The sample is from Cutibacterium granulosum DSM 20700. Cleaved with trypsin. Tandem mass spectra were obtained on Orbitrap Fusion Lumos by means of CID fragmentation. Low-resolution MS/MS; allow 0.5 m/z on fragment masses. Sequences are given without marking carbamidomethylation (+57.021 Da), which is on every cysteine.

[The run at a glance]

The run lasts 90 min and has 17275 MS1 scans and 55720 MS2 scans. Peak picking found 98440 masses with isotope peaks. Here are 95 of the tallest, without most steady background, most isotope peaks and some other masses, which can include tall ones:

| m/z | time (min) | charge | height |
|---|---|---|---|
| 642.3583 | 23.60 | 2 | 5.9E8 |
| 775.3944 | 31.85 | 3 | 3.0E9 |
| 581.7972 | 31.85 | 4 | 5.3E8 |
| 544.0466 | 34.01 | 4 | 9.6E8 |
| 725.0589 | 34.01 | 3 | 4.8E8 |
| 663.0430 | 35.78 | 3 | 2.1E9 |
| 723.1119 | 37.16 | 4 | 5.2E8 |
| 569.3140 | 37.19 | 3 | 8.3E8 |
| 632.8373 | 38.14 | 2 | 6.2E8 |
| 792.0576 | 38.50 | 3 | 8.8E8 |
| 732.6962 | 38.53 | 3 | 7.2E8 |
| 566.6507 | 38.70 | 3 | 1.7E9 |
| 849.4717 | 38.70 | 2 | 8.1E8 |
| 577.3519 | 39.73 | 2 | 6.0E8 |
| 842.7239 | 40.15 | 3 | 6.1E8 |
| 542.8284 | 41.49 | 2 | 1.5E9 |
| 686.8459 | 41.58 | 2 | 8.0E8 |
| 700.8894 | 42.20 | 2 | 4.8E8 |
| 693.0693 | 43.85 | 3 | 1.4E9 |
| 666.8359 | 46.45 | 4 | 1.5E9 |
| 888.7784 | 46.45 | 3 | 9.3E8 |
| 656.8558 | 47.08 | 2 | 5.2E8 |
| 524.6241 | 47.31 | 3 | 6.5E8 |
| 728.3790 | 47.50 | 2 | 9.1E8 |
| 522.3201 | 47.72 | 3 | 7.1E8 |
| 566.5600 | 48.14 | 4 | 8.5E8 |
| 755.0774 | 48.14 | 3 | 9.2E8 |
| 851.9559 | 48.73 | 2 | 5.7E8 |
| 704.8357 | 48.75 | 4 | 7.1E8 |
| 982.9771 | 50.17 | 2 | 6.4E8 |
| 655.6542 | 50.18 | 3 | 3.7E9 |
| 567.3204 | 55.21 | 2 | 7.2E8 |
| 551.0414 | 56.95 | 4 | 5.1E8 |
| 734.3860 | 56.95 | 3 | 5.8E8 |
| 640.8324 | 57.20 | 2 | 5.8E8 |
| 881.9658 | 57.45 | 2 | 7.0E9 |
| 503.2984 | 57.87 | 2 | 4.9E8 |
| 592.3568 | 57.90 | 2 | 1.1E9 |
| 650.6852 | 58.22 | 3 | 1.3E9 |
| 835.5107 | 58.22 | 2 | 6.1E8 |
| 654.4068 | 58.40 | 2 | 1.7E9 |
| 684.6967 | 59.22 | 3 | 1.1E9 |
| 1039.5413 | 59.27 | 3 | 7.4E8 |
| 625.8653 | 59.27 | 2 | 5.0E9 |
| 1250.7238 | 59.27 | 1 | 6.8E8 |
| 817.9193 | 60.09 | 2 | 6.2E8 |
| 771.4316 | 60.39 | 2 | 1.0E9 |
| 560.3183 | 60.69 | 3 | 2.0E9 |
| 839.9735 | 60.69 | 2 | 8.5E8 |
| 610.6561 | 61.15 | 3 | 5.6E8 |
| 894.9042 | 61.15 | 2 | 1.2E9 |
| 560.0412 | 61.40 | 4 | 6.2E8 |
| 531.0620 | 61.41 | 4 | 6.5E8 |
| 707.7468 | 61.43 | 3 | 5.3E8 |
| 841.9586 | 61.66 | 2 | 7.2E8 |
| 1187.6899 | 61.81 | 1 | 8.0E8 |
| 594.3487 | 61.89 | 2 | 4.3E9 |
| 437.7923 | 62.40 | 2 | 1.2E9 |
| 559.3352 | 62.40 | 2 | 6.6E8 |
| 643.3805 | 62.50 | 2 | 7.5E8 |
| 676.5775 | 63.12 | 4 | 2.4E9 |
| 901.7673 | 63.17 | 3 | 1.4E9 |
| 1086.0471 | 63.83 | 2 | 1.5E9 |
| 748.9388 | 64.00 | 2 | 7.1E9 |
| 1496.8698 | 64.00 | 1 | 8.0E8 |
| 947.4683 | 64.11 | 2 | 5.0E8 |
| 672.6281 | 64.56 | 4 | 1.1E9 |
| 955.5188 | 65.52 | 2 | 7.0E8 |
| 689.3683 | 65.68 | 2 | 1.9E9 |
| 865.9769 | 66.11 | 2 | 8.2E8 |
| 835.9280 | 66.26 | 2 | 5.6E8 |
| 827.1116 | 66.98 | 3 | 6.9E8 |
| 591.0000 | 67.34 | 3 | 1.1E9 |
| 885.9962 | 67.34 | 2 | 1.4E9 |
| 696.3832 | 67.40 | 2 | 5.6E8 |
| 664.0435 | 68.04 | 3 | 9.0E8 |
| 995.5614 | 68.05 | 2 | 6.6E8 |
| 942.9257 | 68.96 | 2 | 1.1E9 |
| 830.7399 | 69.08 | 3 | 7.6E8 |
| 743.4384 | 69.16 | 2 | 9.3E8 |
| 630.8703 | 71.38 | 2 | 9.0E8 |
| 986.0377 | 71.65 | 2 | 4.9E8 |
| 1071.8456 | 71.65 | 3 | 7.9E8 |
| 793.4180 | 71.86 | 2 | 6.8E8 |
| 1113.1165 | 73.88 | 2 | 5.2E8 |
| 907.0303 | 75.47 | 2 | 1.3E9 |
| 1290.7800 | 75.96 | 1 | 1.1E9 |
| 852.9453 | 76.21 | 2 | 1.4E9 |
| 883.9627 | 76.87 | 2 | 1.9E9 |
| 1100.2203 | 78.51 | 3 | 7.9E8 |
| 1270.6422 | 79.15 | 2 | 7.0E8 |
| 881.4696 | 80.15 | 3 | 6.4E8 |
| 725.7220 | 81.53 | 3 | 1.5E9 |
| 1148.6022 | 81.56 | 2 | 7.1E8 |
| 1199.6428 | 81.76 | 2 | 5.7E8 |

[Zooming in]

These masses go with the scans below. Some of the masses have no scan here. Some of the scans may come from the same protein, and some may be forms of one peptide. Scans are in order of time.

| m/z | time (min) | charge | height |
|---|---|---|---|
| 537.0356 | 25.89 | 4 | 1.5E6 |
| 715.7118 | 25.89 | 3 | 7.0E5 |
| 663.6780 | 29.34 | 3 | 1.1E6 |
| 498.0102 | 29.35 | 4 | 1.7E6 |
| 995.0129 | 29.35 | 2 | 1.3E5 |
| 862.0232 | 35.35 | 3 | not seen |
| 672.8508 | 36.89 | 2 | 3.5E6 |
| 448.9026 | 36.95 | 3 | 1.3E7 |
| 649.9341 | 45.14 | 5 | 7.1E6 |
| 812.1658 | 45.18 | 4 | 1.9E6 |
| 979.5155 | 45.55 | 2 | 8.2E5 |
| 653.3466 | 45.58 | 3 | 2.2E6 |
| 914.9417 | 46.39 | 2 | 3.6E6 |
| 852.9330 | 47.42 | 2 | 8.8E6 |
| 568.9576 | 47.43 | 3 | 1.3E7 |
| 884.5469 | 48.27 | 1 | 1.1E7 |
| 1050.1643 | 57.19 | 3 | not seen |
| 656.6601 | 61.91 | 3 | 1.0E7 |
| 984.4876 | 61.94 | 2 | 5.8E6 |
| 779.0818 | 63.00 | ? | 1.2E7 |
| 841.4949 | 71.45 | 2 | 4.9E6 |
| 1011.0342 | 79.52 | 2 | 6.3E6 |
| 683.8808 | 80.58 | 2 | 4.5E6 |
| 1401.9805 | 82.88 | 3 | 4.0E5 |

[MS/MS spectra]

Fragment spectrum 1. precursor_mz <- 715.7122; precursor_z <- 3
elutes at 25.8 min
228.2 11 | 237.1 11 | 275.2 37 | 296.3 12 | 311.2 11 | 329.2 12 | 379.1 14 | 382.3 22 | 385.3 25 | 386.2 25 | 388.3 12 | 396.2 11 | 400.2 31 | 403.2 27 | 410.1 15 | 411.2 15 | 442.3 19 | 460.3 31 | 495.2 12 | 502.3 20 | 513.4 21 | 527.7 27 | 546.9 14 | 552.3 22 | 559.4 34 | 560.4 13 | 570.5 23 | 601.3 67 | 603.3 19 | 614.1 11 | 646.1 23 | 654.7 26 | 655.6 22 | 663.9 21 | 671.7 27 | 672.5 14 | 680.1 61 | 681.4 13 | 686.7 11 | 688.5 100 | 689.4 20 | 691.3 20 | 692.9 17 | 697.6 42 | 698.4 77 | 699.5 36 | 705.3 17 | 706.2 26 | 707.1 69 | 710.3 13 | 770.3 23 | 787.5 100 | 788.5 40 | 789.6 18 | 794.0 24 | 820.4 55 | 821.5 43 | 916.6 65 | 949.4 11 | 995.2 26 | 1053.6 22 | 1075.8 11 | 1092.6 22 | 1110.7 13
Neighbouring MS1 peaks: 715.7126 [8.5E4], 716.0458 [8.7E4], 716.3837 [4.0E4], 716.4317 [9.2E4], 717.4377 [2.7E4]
Annotated peaks: 688.5 (y6), 787.5 (y7), 916.6 (y8), 680.1 (b13(2+)), 820.4 (b8), 788.5 (y7+i), 559.4 (y5), 400.2 (y11(3+)), 460.3 (y4), 995.2 (y19(2+)), 794.0 (b15(2+)), 1053.6 (y9), 1092.6 (b11), 502.3 (b4-H2O), 689.4 (y6+i), 442.3 (y4-H2O), 546.9 (b11(2+) or y10-H2O(2+)), 560.4 (y5+i), 1110.7 (y10), 296.3 (b5(2+)), 228.2 (y2-H2O)
Possible sequences:
1. RILHAGGDQSGHEVEVTLAR: 99%

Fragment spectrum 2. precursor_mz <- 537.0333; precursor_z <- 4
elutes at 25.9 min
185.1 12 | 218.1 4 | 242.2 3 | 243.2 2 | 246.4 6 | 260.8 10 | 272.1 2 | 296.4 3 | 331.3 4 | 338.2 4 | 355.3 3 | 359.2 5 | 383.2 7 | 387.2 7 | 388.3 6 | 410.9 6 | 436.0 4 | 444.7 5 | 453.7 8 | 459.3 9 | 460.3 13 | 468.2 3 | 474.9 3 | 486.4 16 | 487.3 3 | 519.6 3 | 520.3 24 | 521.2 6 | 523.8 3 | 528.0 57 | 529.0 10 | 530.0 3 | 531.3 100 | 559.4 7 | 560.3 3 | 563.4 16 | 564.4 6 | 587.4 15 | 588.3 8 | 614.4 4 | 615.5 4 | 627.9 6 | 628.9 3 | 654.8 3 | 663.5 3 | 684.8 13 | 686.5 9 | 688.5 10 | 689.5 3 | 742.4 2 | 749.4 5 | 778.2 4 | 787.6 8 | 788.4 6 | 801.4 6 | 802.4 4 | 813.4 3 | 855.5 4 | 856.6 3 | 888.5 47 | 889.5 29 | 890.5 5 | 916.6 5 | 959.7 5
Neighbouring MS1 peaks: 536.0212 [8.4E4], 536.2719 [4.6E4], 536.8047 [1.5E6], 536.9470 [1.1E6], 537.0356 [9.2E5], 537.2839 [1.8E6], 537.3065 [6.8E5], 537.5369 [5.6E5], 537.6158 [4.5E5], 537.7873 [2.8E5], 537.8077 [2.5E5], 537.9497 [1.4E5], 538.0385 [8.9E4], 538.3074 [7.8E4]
Same neutral mass as scan 1, in a different charge state and at about the same time. Shared peaks include scan 1's y4, y5, y6, y7 and y8.
Annotated peaks: 520.3 (b4), 563.4 (a5), 460.3 (y4), 688.5 (y6), 260.8 (b4(2+)), 787.6 (y7), 383.2 (b3), 559.4 (y5), 521.2 (b4+i), 359.2 (y3), 749.4 (y14(2+)), 916.6 (y8), 615.5 (b12(2+)), 813.4 (y16(2+)), 560.3 (y5+i), 689.5 (y6+i), 242.2 (a2), 355.3 (a3), 663.5 (y12(2+))
Possible sequences:
1. RILHAGGDQSGHEVEVTLAR: 99%

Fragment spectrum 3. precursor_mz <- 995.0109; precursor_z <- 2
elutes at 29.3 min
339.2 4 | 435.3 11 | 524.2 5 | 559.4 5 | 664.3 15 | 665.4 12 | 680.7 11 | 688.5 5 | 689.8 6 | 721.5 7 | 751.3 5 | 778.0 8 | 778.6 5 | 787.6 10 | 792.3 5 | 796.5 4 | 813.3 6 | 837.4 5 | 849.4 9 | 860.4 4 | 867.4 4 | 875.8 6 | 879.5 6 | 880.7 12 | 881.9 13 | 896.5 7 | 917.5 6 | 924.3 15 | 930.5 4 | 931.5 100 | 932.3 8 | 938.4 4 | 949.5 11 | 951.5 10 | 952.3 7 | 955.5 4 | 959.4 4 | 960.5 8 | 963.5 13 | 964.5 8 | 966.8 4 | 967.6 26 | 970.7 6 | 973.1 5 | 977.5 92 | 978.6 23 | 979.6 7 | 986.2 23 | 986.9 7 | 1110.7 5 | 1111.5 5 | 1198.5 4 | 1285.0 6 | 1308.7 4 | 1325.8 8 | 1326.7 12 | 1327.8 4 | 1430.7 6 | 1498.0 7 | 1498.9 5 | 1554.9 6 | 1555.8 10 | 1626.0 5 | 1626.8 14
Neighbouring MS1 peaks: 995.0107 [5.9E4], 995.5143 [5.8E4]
Relative to scan 2, this peptide measures about 156.10 Da lighter. Recurring here: that scan's y5, y6 and y7.
Annotated peaks: 986.2 (parent-H2O(2+)), 664.3 (b7), 881.9 (y17(2+)), 435.3 (b4), 787.6 (y7), 778.0 (y15(2+)), 1325.8 (y12), 1498.0 (y14), 1430.7 (b14), 879.5 (b9), 1554.9 (y15), 1626.0 (y16), 792.3 (b8), 1498.9 (y14+i), 559.4 (y5), 1110.7 (y10), 688.5 (y6), 1308.7 (y12-NH3)
Possible sequences:
1. ILHAGGDQSGHEVEVTLAR: 98%

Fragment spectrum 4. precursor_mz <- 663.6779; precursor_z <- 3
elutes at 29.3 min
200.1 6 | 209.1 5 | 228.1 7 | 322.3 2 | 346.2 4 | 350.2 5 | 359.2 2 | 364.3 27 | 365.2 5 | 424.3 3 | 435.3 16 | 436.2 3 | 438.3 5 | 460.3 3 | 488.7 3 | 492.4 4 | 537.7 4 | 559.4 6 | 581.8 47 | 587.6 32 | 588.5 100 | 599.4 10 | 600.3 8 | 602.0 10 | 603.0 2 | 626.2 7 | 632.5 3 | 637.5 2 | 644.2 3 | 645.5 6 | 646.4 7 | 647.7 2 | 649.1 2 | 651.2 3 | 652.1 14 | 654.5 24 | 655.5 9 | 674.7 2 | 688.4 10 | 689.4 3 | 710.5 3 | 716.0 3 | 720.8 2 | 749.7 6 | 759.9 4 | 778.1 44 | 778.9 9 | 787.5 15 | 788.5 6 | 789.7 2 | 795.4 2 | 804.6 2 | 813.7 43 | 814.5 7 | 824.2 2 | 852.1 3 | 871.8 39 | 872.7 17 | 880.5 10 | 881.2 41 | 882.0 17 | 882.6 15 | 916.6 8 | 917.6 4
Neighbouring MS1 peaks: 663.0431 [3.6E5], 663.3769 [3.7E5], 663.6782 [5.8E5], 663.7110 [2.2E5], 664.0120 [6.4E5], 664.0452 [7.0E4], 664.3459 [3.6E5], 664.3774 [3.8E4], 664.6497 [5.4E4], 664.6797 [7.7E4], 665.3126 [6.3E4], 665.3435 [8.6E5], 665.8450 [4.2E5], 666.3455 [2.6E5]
The same neutral mass as scan 3, at another charge and at about the same time. The peaks in common include that scan's b4, y5, y6, y7, y15(2+) and y17(2+).
Annotated peaks: 588.5 (y17(3+)), 778.1 (y15(2+)), 813.7 (y16(2+)), 364.3 (b3), 654.5 (y12-H2O(2+)), 882.0 (y17(2+)), 435.3 (b4), 787.5 (y7), 602.0 (b12(2+)), 688.4 (y6), 599.4 (y11(2+)), 916.6 (y8), 646.4 (b7-H2O), 228.1 (y2-H2O), 788.5 (y7+i), 559.4 (y5), 365.2 (b3+i), 917.6 (y8+i), 492.4 (b5), 689.4 (y6+i), 436.2 (b4+i), 716.0 (b14(2+)), 460.3 (y4), 359.2 (y3)
Possible sequences:
1. ILHAGGDQSGHEVEVTLAR: 99%

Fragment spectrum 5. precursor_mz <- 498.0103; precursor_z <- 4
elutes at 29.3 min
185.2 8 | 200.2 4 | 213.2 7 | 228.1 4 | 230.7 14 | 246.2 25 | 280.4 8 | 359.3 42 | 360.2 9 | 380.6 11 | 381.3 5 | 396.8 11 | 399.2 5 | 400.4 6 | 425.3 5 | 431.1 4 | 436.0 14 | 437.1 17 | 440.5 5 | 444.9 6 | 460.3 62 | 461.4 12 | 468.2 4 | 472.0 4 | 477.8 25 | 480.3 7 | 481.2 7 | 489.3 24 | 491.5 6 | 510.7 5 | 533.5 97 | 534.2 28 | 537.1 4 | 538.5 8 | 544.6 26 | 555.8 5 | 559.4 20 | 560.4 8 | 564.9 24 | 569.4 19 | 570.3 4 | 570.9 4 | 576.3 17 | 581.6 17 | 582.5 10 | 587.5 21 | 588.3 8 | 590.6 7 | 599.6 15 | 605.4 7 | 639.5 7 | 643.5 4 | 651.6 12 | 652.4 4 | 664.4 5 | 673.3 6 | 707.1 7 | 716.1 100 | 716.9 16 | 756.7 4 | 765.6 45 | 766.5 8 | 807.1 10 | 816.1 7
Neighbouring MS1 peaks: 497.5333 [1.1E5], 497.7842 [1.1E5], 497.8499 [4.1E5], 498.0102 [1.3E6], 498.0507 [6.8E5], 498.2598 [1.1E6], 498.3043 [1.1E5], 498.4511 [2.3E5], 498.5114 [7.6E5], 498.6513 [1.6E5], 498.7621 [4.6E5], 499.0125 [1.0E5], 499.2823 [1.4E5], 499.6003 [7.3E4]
Same neutral mass as scan 4, in a different charge state and at about the same time. Shared peaks include that scan's b14(2+), y3, y4, y5 and y11(2+).
Annotated peaks: 716.1 (b14(2+)), 460.3 (y4), 765.6 (b15(2+)), 359.3 (y3), 544.6 (b16(3+)), 477.8 (b14(3+)), 246.2 (y2), 559.4 (y5), 599.6 (y11(2+)), 230.7 (y4(2+)), 461.4 (y4+i), 651.6 (b13(2+)), 396.8 (b8(2+)), 807.1 (b16-H2O(2+)), 360.2 (y3+i), 280.4 (y5(2+)), 560.4 (y5+i), 816.1 (b16(2+)), 664.4 (b7), 440.5 (b9(2+)), 555.8 (y10(2+)), 228.1 (y2-H2O)
Possible sequences:
1. ILHAGGDQSGHEVEVTLAR: 99%

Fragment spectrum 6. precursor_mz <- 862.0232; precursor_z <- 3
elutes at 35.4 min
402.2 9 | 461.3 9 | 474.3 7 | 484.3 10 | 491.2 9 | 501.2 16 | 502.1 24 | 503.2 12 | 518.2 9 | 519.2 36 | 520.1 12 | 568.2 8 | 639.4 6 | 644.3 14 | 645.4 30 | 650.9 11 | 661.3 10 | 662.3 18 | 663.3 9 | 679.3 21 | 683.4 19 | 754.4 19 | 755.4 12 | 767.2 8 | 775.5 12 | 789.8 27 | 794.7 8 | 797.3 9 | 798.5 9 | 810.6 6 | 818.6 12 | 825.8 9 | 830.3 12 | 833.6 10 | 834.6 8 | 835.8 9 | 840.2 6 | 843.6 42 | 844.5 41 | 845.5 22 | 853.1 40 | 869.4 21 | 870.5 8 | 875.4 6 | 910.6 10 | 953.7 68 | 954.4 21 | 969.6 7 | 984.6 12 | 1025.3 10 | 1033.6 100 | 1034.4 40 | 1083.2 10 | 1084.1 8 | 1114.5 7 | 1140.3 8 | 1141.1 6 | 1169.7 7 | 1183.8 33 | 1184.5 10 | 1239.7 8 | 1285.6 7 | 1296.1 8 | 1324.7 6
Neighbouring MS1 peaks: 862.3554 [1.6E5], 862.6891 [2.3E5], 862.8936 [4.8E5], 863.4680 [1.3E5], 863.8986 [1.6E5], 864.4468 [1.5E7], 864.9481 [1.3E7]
Annotated peaks: 1033.6 (y17(2+)), 953.7 (y16(2+)), 519.2 (b5), 1183.8 (y20(2+)), 679.3 (b6), 869.4 (y7), 754.4 (y6), 683.4 (y5), 662.3 (b6-NH3), 501.2 (b5-H2O), 775.5 (y13(2+)), 520.1 (b5+i), 755.4 (y6+i), 650.9 (b11(2+)), 661.3 (b6-H2O), 1083.2 (y18(2+)), 663.3 (b6-NH3+i), 491.2 (a5), 402.2 (b4-H2O), 870.5 (y7+i), 1140.3 (y19(2+)), 1169.7 (y10), 875.4 (b8)
Possible sequences:
1. SMSNVCPVCQHDNSVDANFCSR: 99%

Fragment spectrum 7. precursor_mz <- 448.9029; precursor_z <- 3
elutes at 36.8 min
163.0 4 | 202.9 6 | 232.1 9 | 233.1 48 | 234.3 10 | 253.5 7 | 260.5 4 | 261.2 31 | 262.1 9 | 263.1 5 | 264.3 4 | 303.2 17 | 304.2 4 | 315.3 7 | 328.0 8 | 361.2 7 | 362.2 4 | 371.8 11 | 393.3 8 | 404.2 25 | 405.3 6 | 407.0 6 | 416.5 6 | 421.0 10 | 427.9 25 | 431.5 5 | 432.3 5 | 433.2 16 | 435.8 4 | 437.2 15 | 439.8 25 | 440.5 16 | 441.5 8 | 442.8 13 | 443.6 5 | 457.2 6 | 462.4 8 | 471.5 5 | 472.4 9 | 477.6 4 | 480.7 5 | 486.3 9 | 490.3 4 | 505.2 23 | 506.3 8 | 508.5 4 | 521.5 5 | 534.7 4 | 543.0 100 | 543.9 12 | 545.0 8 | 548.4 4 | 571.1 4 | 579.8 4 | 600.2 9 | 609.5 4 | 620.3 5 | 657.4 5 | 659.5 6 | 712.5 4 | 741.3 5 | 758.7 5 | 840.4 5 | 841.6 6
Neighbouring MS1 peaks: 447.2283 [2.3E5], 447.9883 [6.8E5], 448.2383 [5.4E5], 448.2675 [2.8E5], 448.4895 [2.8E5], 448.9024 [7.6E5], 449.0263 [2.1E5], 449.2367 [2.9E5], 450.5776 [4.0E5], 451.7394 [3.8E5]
Annotated peaks: 543.0 (y10(2+)), 233.1 (a2), 261.2 (b2), 404.2 (y4), 505.2 (y5), 303.2 (y3), 421.0 (b7(2+)), 232.1 (y2), 486.3 (y9(2+)), 462.4 (b8-H2O(2+)), 506.3 (y5+i), 405.3 (y4+i), 741.3 (b6), 840.4 (b7)
Possible sequences:
1. FLLDHDVTTAGR: 99%

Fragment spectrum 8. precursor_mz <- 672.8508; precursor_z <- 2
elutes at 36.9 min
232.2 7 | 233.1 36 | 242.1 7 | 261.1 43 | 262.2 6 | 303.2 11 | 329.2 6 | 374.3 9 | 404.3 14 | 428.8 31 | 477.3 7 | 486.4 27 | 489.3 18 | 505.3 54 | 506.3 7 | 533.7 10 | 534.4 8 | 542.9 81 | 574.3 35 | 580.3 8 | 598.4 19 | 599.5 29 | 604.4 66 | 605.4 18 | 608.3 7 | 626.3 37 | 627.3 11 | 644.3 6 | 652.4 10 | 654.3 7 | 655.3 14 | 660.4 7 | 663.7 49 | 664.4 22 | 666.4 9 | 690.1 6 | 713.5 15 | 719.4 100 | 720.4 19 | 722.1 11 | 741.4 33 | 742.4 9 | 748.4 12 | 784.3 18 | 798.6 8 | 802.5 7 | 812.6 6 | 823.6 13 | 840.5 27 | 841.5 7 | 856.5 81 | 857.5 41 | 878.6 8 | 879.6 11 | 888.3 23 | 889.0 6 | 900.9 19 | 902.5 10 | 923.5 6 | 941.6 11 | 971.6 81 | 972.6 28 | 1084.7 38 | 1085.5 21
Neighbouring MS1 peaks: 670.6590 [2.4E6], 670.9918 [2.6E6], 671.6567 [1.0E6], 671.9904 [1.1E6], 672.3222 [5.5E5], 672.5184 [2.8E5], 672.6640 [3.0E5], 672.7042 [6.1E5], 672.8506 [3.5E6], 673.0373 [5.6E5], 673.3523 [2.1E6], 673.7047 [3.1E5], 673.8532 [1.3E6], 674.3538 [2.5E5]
Same neutral mass as scan 7, at another charge and at about the same time. The peaks in common include scan 7's b6, b7, y2, y3, y4, y5, y9(2+) and y10(2+).
Annotated peaks: 719.4 (y7), 542.9 (y10(2+)), 856.5 (y8), 971.6 (y9), 604.4 (y6), 505.3 (y5), 663.7 (parent-H2O(2+)), 261.1 (b2), 857.5 (y8+i), 1084.7 (y10), 626.3 (b5), 233.1 (a2), 741.4 (b6), 428.8 (y8(2+)), 599.5 (y11(2+)), 972.6 (y9+i), 486.4 (y9(2+)), 840.5 (b7), 1085.5 (y10+i), 598.4 (a5), 720.4 (y7+i), 605.4 (y6+i), 489.3 (b4), 404.3 (y4), 941.6 (b8), 627.3 (b5+i), 303.2 (y3), 742.4 (b6+i), 374.3 (b3), 506.3 (y5+i), 608.3 (b5-H2O), 841.5 (b7+i), 477.3 (y9-H2O(2+)), 232.2 (y2), 923.5 (b8-H2O)
Possible sequences:
1. FLLDHDVTTAGR: 99%

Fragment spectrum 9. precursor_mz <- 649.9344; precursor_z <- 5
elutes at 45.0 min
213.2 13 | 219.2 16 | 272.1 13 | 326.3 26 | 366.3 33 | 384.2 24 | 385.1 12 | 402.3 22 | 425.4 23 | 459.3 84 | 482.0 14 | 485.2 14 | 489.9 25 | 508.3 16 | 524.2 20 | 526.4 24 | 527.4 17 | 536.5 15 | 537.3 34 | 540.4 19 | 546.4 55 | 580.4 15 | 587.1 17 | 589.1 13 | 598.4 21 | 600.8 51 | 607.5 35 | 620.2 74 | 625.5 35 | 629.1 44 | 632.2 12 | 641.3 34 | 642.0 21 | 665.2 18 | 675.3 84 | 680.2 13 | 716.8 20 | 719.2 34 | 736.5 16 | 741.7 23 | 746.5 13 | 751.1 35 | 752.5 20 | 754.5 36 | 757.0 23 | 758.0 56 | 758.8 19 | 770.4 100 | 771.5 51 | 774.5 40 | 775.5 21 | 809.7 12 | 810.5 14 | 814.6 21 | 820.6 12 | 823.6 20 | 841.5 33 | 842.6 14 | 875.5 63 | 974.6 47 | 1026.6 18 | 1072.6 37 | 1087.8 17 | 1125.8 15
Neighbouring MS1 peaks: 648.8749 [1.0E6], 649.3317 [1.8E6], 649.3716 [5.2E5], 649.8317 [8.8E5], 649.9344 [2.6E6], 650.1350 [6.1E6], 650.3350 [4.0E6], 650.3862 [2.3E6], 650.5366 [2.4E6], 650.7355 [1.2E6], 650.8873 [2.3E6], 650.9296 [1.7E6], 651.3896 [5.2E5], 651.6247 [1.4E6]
Annotated peaks: 770.4 (b7), 758.0 (y12(2+)), 546.4 (b10(2+)), 771.5 (b7+i), 719.2 (y17(3+)), 537.3 (y4), 841.5 (b8), 489.9 (b9(2+)), 384.2 (b3), 757.0 (y18(3+)), 741.7 (b13(2+)), 814.6 (y13(2+)), 598.4 (b5), 752.5 (b7-H2O), 823.6 (b21(3+) or b8-H2O), 540.4 (b14(3+)), 587.1 (y9(2+)), 219.2 (a2), 1125.8 (y18-H2O(2+)), 580.4 (b5-H2O), 485.2 (b4), 842.6 (b8+i), 272.1 (y2)
Possible sequences:
1. FVHTLGDAHLYLNHLDQVHEQLQHQPR: 99%

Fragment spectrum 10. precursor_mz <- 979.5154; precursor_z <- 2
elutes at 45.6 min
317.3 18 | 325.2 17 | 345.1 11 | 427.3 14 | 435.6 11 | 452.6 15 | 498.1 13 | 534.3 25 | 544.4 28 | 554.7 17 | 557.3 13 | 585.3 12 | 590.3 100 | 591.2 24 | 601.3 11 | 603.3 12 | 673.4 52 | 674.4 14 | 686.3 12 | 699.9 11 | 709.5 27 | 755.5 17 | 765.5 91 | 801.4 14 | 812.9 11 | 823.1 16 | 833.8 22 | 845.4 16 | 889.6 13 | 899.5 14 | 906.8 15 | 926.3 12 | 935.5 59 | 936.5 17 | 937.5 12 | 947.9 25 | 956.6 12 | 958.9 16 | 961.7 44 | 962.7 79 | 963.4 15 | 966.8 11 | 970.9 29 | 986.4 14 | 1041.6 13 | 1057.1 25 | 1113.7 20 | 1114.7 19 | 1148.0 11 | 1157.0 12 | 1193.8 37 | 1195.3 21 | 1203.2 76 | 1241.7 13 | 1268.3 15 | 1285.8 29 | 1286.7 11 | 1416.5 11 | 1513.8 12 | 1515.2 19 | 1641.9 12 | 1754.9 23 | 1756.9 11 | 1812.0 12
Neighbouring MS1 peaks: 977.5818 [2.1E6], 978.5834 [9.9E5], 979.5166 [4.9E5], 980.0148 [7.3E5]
Annotated peaks: 765.5 (y15(2+)), 673.4 (y6), 1285.8 (b13), 970.9 (parent-H2O(2+)), 544.4 (y5), 1754.9 (b17), 1113.7 (b11), 317.3 (y3), 823.1 (y16(2+)), 845.4 (y8), 674.4 (y6+i), 427.3 (y4-H2O), 557.3 (b11(2+)), 1641.9 (b16), 1812.0 (b18), 1513.8 (b15), 1286.7 (b13+i)
Possible sequences:
1. TLVDGTAALRDGDEVQIGK: 99%

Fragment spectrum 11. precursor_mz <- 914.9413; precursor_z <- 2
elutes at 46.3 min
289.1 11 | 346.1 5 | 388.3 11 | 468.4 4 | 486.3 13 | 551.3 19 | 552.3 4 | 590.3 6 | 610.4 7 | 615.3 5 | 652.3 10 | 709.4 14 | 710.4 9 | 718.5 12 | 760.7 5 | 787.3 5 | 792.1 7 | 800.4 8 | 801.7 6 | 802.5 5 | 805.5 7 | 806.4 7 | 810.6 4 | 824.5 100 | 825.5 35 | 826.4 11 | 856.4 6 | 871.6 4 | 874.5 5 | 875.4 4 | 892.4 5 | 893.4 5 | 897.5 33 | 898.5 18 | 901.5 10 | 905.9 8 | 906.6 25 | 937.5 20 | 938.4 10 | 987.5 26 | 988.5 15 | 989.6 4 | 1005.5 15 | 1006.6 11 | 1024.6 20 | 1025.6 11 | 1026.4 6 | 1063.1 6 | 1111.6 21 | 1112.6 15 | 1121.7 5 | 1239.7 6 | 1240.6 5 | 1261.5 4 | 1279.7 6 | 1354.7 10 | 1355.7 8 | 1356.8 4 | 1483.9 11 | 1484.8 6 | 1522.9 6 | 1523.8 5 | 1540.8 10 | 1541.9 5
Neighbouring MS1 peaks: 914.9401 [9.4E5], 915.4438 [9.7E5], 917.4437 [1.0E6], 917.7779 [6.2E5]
Annotated peaks: 824.5 (y7), 825.5 (y7+i), 987.5 (b9-H2O), 1111.6 (y10), 1024.6 (y9), 937.5 (y8), 551.3 (y4), 1005.5 (b9), 1112.6 (y10+i), 709.4 (y6), 718.5 (b6), 1483.9 (y13), 289.1 (y2), 1025.6 (y9+i), 388.3 (y3), 1354.7 (y12), 938.4 (y8+i), 652.3 (y5), 1540.8 (b14), 1355.7 (y12+i), 792.1 (y14(2+)), 805.5 (b7), 590.3 (b5), 1239.7 (y11), 1522.9 (b14-H2O), 1484.8 (y13+i), 856.4 (y15-H2O(2+)), 1240.6 (y11+i), 874.5 (b8-H2O), 346.1 (b3), 787.3 (b7-H2O), 892.4 (b8), 1541.9 (b14+i), 1261.5 (b12-NH3), 552.3 (y4+i)
Possible sequences:
1. VFVEDQSSLN(deam)GTYVNR: 95%

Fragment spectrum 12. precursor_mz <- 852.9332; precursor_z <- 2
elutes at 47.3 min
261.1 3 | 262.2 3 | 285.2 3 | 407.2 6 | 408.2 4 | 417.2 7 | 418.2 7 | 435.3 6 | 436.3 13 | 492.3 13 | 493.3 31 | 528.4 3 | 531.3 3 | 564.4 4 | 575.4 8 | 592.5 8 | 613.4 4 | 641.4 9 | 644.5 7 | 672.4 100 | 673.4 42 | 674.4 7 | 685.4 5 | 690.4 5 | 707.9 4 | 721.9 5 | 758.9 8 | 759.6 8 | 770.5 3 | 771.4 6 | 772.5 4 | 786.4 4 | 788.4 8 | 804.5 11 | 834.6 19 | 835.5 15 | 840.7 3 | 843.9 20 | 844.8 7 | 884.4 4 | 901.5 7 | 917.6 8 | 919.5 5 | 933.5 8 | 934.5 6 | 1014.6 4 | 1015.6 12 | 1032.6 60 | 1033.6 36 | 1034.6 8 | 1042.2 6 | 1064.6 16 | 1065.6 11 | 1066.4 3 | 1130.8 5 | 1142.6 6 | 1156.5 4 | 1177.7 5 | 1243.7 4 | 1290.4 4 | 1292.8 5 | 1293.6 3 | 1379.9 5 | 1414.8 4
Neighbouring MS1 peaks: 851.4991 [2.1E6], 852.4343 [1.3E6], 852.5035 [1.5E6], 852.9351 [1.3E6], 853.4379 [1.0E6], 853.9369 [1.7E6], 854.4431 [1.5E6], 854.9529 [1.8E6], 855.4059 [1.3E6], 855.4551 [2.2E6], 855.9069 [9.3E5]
Annotated peaks: 672.4 (y6-H2O), 673.4 (y6-H2O+i), 843.9 (parent-H2O(2+)), 1064.6 (y9), 1015.6 (b9), 1065.6 (y9+i), 804.5 (y7), 641.4 (b6), 788.4 (b7), 575.4 (y5), 758.9 (y13(2+)), 917.6 (y8), 901.5 (b8), 1292.8 (y11), 1177.7 (y10), 690.4 (y6), 613.4 (a6), 786.4 (y7-H2O), 1243.7 (b11), 1293.6 (y11+i), 770.5 (b7-H2O), 262.2 (y2), 528.4 (b5)
Possible sequences:
1. STHSDIFLNDITVSR: 99%

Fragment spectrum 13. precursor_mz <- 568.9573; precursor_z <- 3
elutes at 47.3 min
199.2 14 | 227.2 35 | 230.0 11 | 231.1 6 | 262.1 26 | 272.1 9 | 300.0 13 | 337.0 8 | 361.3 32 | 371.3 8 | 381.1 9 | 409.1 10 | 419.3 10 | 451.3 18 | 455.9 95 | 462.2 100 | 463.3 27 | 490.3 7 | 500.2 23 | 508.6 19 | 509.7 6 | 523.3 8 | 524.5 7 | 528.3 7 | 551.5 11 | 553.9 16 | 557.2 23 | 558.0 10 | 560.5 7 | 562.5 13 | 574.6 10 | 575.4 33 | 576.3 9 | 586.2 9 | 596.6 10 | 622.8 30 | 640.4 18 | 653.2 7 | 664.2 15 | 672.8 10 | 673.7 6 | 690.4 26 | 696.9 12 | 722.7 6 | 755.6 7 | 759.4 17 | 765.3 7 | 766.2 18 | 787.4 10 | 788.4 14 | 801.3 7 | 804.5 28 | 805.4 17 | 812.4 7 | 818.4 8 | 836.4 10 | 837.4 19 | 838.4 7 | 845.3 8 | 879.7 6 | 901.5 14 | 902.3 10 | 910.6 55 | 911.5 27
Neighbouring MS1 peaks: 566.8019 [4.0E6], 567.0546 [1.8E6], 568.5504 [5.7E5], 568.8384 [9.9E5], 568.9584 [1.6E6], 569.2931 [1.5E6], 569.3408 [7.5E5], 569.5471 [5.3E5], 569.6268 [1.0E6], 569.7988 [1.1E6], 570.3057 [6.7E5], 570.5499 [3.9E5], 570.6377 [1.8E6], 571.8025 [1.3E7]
Same neutral mass as scan 12, in a different charge state and at about the same time. The peaks in common include scan 12's b5, b7, b8, y2, y5 and y7.
Annotated peaks: 462.2 (y4), 575.4 (y5), 361.3 (y3), 622.8 (b11(2+)), 804.5 (y7), 463.3 (y4+i), 262.1 (y2), 690.4 (y6 or y12(2+)), 508.6 (b9(2+)), 766.2 (b14(2+)), 451.3 (b8(2+)), 805.4 (y7+i), 759.4 (y13(2+)), 788.4 (b7), 901.5 (b8), 787.4 (y7-NH3), 902.3 (b8+i), 672.8 (b12(2+)), 576.3 (y5+i), 528.3 (b5)
Possible sequences:
1. STHSDIFLNDITVSR: 99%

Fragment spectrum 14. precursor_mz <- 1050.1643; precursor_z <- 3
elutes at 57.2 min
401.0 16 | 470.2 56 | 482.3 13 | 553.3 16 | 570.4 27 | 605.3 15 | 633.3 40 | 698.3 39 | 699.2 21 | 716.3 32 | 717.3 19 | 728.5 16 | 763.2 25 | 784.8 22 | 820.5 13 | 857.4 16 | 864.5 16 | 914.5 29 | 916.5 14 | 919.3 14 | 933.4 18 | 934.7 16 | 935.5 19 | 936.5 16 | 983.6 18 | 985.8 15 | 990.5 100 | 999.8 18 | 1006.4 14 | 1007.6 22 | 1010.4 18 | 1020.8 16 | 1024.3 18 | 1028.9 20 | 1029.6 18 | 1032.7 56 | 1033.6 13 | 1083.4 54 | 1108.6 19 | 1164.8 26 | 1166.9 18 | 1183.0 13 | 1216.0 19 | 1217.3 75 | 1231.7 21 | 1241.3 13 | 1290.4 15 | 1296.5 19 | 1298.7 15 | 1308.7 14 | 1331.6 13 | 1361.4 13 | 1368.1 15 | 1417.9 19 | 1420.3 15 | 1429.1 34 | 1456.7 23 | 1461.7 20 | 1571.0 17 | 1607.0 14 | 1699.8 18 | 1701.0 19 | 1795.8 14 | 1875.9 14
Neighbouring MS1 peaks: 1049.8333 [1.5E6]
Annotated peaks: 990.5 (b19(2+)), 1217.3 (y22(2+)), 1032.7 (y9), 698.3 (b13(2+) or b7-NH3), 716.3 (y6-NH3), 717.3 (y6-NH3+i), 935.5 (y17(2+)), 1296.5 (b25-H2O(2+)), 983.6 (y18-H2O(2+)), 919.3 (y8), 1033.6 (y9+i)
Possible sequences:
1. RLMADGASFDTDDAGDIDLHLEGGHHARR: 60%

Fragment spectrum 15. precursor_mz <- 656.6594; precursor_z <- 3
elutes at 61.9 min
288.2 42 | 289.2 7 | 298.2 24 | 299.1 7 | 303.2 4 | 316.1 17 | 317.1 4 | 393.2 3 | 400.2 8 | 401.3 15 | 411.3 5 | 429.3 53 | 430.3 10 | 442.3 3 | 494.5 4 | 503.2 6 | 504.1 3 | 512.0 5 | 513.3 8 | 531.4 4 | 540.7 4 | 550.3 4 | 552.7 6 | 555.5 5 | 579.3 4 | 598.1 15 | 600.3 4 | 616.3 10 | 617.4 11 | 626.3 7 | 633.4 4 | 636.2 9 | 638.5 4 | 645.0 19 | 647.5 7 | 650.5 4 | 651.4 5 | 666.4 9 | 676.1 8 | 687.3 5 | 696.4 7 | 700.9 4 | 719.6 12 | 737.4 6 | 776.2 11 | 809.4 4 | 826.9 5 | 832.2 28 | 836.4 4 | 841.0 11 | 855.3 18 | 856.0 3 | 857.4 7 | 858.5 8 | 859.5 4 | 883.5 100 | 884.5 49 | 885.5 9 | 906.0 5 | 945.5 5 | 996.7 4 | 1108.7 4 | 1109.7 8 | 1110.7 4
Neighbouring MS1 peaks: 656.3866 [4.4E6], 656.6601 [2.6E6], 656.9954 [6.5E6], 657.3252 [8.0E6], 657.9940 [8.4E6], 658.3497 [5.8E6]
Annotated peaks: 288.2 (y2), 855.3 (y15(2+)), 719.6 (y12(2+)), 841.0 (b16(2+)), 776.2 (y13(2+)), 513.3 (b6-H2O), 400.2 (b5-H2O), 626.3 (y10(2+)), 651.4 (y5), 531.4 (b6), 600.3 (b7-H2O), 633.4 (y5-H2O), 550.3 (y4)
Possible sequences:
1. TGTGTLSVFGHQMTFDLR: 99%

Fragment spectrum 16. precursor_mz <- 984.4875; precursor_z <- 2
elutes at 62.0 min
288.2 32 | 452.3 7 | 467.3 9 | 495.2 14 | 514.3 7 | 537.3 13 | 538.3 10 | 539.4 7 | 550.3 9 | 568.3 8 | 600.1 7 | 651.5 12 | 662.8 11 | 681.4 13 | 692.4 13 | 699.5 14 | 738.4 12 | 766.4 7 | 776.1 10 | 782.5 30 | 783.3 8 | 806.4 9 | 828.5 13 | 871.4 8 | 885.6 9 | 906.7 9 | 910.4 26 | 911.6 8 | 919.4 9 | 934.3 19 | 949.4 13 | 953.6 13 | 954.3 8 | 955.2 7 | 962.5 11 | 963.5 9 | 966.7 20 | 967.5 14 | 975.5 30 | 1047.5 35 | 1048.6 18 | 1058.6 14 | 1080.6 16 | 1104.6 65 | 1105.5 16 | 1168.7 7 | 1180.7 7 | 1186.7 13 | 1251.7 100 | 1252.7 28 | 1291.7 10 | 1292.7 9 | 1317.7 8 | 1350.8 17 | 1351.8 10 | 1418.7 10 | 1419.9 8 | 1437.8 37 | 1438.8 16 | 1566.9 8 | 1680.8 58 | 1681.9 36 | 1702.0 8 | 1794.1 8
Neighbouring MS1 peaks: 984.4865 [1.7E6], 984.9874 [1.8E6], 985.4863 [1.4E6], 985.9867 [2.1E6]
The same neutral mass as scan 15, at another charge and at about the same time. The peaks in common include scan 15's y2, y4, y5 and y13(2+).
Annotated peaks: 1251.7 (y10), 1104.6 (y9), 1680.8 (b16), 1437.8 (y12), 1681.9 (b16+i), 1047.5 (y8), 288.2 (y2), 975.5 (parent-H2O(2+)), 782.5 (y6), 1252.7 (y10+i), 910.4 (y7), 934.3 (y17(2+)), 1048.6 (y8+i), 1350.8 (y11), 1105.5 (y9+i), 1438.8 (y12+i), 1058.6 (b11), 699.5 (b8-H2O), 1186.7 (b12), 651.5 (y5), 1351.8 (y11+i), 776.1 (y13(2+)), 1418.7 (b14), 550.3 (y4), 911.6 (y7+i), 1794.1 (b17), 1317.7 (b13), 783.3 (y6+i), 1168.7 (b12-H2O), 514.3 (b6-NH3)
Possible sequences:
1. TGTGTLSVFGHQMTFDLR: 99%

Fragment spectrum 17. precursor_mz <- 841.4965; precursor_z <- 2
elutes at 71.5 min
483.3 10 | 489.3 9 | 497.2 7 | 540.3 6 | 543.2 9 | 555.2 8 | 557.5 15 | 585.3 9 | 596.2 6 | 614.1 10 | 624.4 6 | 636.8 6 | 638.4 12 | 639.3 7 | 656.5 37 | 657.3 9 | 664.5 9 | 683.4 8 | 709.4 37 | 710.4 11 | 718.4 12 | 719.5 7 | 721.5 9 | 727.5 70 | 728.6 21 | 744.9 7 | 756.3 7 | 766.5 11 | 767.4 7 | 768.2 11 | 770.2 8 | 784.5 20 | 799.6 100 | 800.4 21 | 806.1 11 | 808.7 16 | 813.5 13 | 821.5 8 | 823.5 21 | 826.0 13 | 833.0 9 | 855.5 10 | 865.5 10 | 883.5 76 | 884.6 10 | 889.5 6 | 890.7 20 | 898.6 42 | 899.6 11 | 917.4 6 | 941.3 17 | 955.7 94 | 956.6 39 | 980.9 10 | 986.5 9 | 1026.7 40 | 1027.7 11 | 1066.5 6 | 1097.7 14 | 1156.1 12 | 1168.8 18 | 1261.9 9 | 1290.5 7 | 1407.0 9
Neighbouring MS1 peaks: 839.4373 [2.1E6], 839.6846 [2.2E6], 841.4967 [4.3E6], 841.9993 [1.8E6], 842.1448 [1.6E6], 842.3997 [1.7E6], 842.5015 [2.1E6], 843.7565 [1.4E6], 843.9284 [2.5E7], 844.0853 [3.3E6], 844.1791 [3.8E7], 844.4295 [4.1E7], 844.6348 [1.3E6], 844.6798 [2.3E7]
Annotated peaks: 799.6 (y7), 955.7 (y9), 883.5 (b10), 727.5 (b8), 898.6 (y8), 1026.7 (y10), 956.6 (y9+i), 709.4 (b8-H2O), 656.5 (b7), 800.4 (y7+i), 728.6 (b8+i), 784.5 (b9), 1168.8 (y12), 1097.7 (y11), 638.4 (b7-H2O), 710.4 (b8-H2O+i), 899.6 (y8+i), 766.5 (b9-H2O), 1027.7 (y10+i), 884.6 (b10+i), 855.5 (a10), 865.5 (b10-H2O), 657.3 (b7+i), 585.3 (b6 or y12(2+)), 1407.0 (b15), 639.3 (b7-H2O+i), 767.4 (b9-H2O+i)
Possible sequences:
1. TALDLAAAGVPTLLVTR: 99%

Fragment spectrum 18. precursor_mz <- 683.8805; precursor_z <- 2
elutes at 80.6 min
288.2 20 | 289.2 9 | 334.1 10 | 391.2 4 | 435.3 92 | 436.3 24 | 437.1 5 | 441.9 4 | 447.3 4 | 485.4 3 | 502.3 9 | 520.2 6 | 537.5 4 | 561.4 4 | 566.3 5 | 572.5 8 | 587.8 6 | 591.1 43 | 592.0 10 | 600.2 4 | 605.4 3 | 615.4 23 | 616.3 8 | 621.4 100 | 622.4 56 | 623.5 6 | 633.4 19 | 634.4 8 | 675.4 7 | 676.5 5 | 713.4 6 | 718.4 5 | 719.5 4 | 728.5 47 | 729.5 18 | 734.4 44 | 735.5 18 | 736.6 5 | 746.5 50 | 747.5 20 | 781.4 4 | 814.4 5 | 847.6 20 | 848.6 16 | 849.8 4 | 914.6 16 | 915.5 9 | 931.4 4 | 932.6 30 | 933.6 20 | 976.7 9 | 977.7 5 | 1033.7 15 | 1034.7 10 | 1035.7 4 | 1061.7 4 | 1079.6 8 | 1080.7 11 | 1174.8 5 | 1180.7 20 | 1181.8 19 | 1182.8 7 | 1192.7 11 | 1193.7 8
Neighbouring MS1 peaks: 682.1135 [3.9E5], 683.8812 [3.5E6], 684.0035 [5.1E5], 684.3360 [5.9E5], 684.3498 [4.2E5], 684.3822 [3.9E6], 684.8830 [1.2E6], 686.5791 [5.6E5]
Annotated peaks: 621.4 (y4), 435.3 (y3), 746.5 (b7), 728.5 (b7-H2O), 734.4 (y5), 591.1 (y9(2+)), 932.6 (b8), 436.3 (y3+i), 615.4 (b6-H2O), 288.2 (y2), 1180.7 (y9), 933.6 (b8+i), 847.6 (y6), 747.5 (b7+i), 633.4 (b6), 729.5 (b7-H2O+i), 735.5 (y5+i), 914.6 (b8-H2O), 1033.7 (y8), 1192.7 (b10), 334.1 (b3), 1034.7 (y8+i), 976.7 (y7), 502.3 (b5-H2O), 915.5 (b8-H2O+i), 1079.6 (b9), 634.4 (b6+i), 1193.7 (b10+i), 616.3 (b6-H2O+i), 520.2 (b5), 977.7 (y7+i), 1174.8 (b10-H2O), 1061.7 (b9-H2O), 391.2 (b4), 605.4 (a6)
Possible sequences:
1. SVFGELLWFLR: 99%

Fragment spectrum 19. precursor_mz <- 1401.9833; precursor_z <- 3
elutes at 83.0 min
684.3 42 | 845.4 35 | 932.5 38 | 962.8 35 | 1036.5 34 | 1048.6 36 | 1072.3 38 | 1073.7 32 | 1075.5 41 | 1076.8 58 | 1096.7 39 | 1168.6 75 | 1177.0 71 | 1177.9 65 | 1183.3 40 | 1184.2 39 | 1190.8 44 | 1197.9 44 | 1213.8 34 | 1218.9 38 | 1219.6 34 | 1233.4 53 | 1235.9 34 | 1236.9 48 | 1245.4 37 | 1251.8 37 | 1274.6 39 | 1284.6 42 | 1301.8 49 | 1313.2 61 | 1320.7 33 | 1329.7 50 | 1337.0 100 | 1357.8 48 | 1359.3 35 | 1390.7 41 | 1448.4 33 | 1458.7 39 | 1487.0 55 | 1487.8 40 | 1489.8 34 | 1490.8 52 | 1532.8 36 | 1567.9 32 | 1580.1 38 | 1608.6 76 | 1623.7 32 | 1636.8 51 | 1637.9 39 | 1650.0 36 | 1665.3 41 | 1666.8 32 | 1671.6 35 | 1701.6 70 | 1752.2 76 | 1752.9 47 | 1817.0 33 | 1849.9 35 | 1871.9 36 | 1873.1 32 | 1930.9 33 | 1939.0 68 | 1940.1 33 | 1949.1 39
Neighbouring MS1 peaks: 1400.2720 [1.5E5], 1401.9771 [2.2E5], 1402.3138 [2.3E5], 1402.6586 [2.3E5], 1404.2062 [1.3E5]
Annotated peaks: no ion series assigned
Possible sequences: no peptide assigned

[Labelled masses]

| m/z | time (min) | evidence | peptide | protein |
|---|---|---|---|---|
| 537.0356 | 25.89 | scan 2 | RILHAGGDQSGHEVEVTLAR | L-aspartate oxidase (A0A9X5R379) |
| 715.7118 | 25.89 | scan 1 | RILHAGGDQSGHEVEVTLAR | L-aspartate oxidase (A0A9X5R379) |
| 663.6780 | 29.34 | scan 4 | ILHAGGDQSGHEVEVTLAR | L-aspartate oxidase (A0A9X5R379) |
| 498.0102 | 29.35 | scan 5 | ILHAGGDQSGHEVEVTLAR | L-aspartate oxidase (A0A9X5R379) |
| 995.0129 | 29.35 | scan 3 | ILHAGGDQSGHEVEVTLAR | L-aspartate oxidase (A0A9X5R379) |
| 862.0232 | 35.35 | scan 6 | SMSNVCPVCQHDNSVDANFCSR | FHA domain-containing protein (U1F2U0) |
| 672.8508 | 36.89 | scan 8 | FLLDHDVTTAGR | FHA domain-containing protein (U1F2U0) |
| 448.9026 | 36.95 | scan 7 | FLLDHDVTTAGR | FHA domain-containing protein (U1F2U0) |
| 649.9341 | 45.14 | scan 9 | FVHTLGDAHLYLNHLDQVHEQLQHQPR | thyA |
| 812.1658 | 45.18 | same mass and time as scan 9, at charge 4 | FVHTLGDAHLYLNHLDQVHEQLQHQPR | thyA |
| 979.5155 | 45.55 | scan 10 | TLVDGTAALRDGDEVQIGK | FHA domain-containing protein (U1F2U0) |
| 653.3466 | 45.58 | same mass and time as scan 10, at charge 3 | TLVDGTAALRDGDEVQIGK | FHA domain-containing protein (U1F2U0) |
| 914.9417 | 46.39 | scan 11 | VFVEDQSSLN(deam)GTYVNR | FHA domain-containing protein (U1F2U0) |
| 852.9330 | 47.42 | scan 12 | STHSDIFLNDITVSR | FHA domain-containing protein (U1F2U0) |
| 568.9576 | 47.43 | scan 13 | STHSDIFLNDITVSR | FHA domain-containing protein (U1F2U0) |
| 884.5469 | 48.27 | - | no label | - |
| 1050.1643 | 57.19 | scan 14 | RLMADGASFDTDDAGDIDLHLEGGHHARR (uncertain) | L-aspartate oxidase (A0A9X5R379), if the peptide is right |
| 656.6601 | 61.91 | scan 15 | TGTGTLSVFGHQMTFDLR | thyA |
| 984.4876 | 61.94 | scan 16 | TGTGTLSVFGHQMTFDLR | thyA |
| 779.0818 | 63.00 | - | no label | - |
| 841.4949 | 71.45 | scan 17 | TALDLAAAGVPTLLVTR | L-aspartate oxidase (A0A9X5R379) |
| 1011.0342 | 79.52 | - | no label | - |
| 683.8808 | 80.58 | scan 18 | SVFGELLWFLR | thyA |
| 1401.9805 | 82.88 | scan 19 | no label | - |

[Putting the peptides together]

- Scans 1, 2, 3, 4, 5 and 17: 3 peptides of L-aspartate oxidase (L860_05390, A0A9X5R379). These scans cover residues 17-33 and 119-138 of its 554 residues. Scan 14 may belong here too.
- Scans 6, 7, 8, 10, 11, 12 and 13: 5 peptides of FHA domain-containing protein (H641_01256, U1F2U0). These scans cover residues 7-28, 91-117 and 129-163 of its 176 residues.
- Scans 9, 15, 16 and 18: 3 peptides of Thymidylate synthase (thyA, U1GCM2). These scans cover residues 22-39, 54-64 and 205-231 of its 270 residues.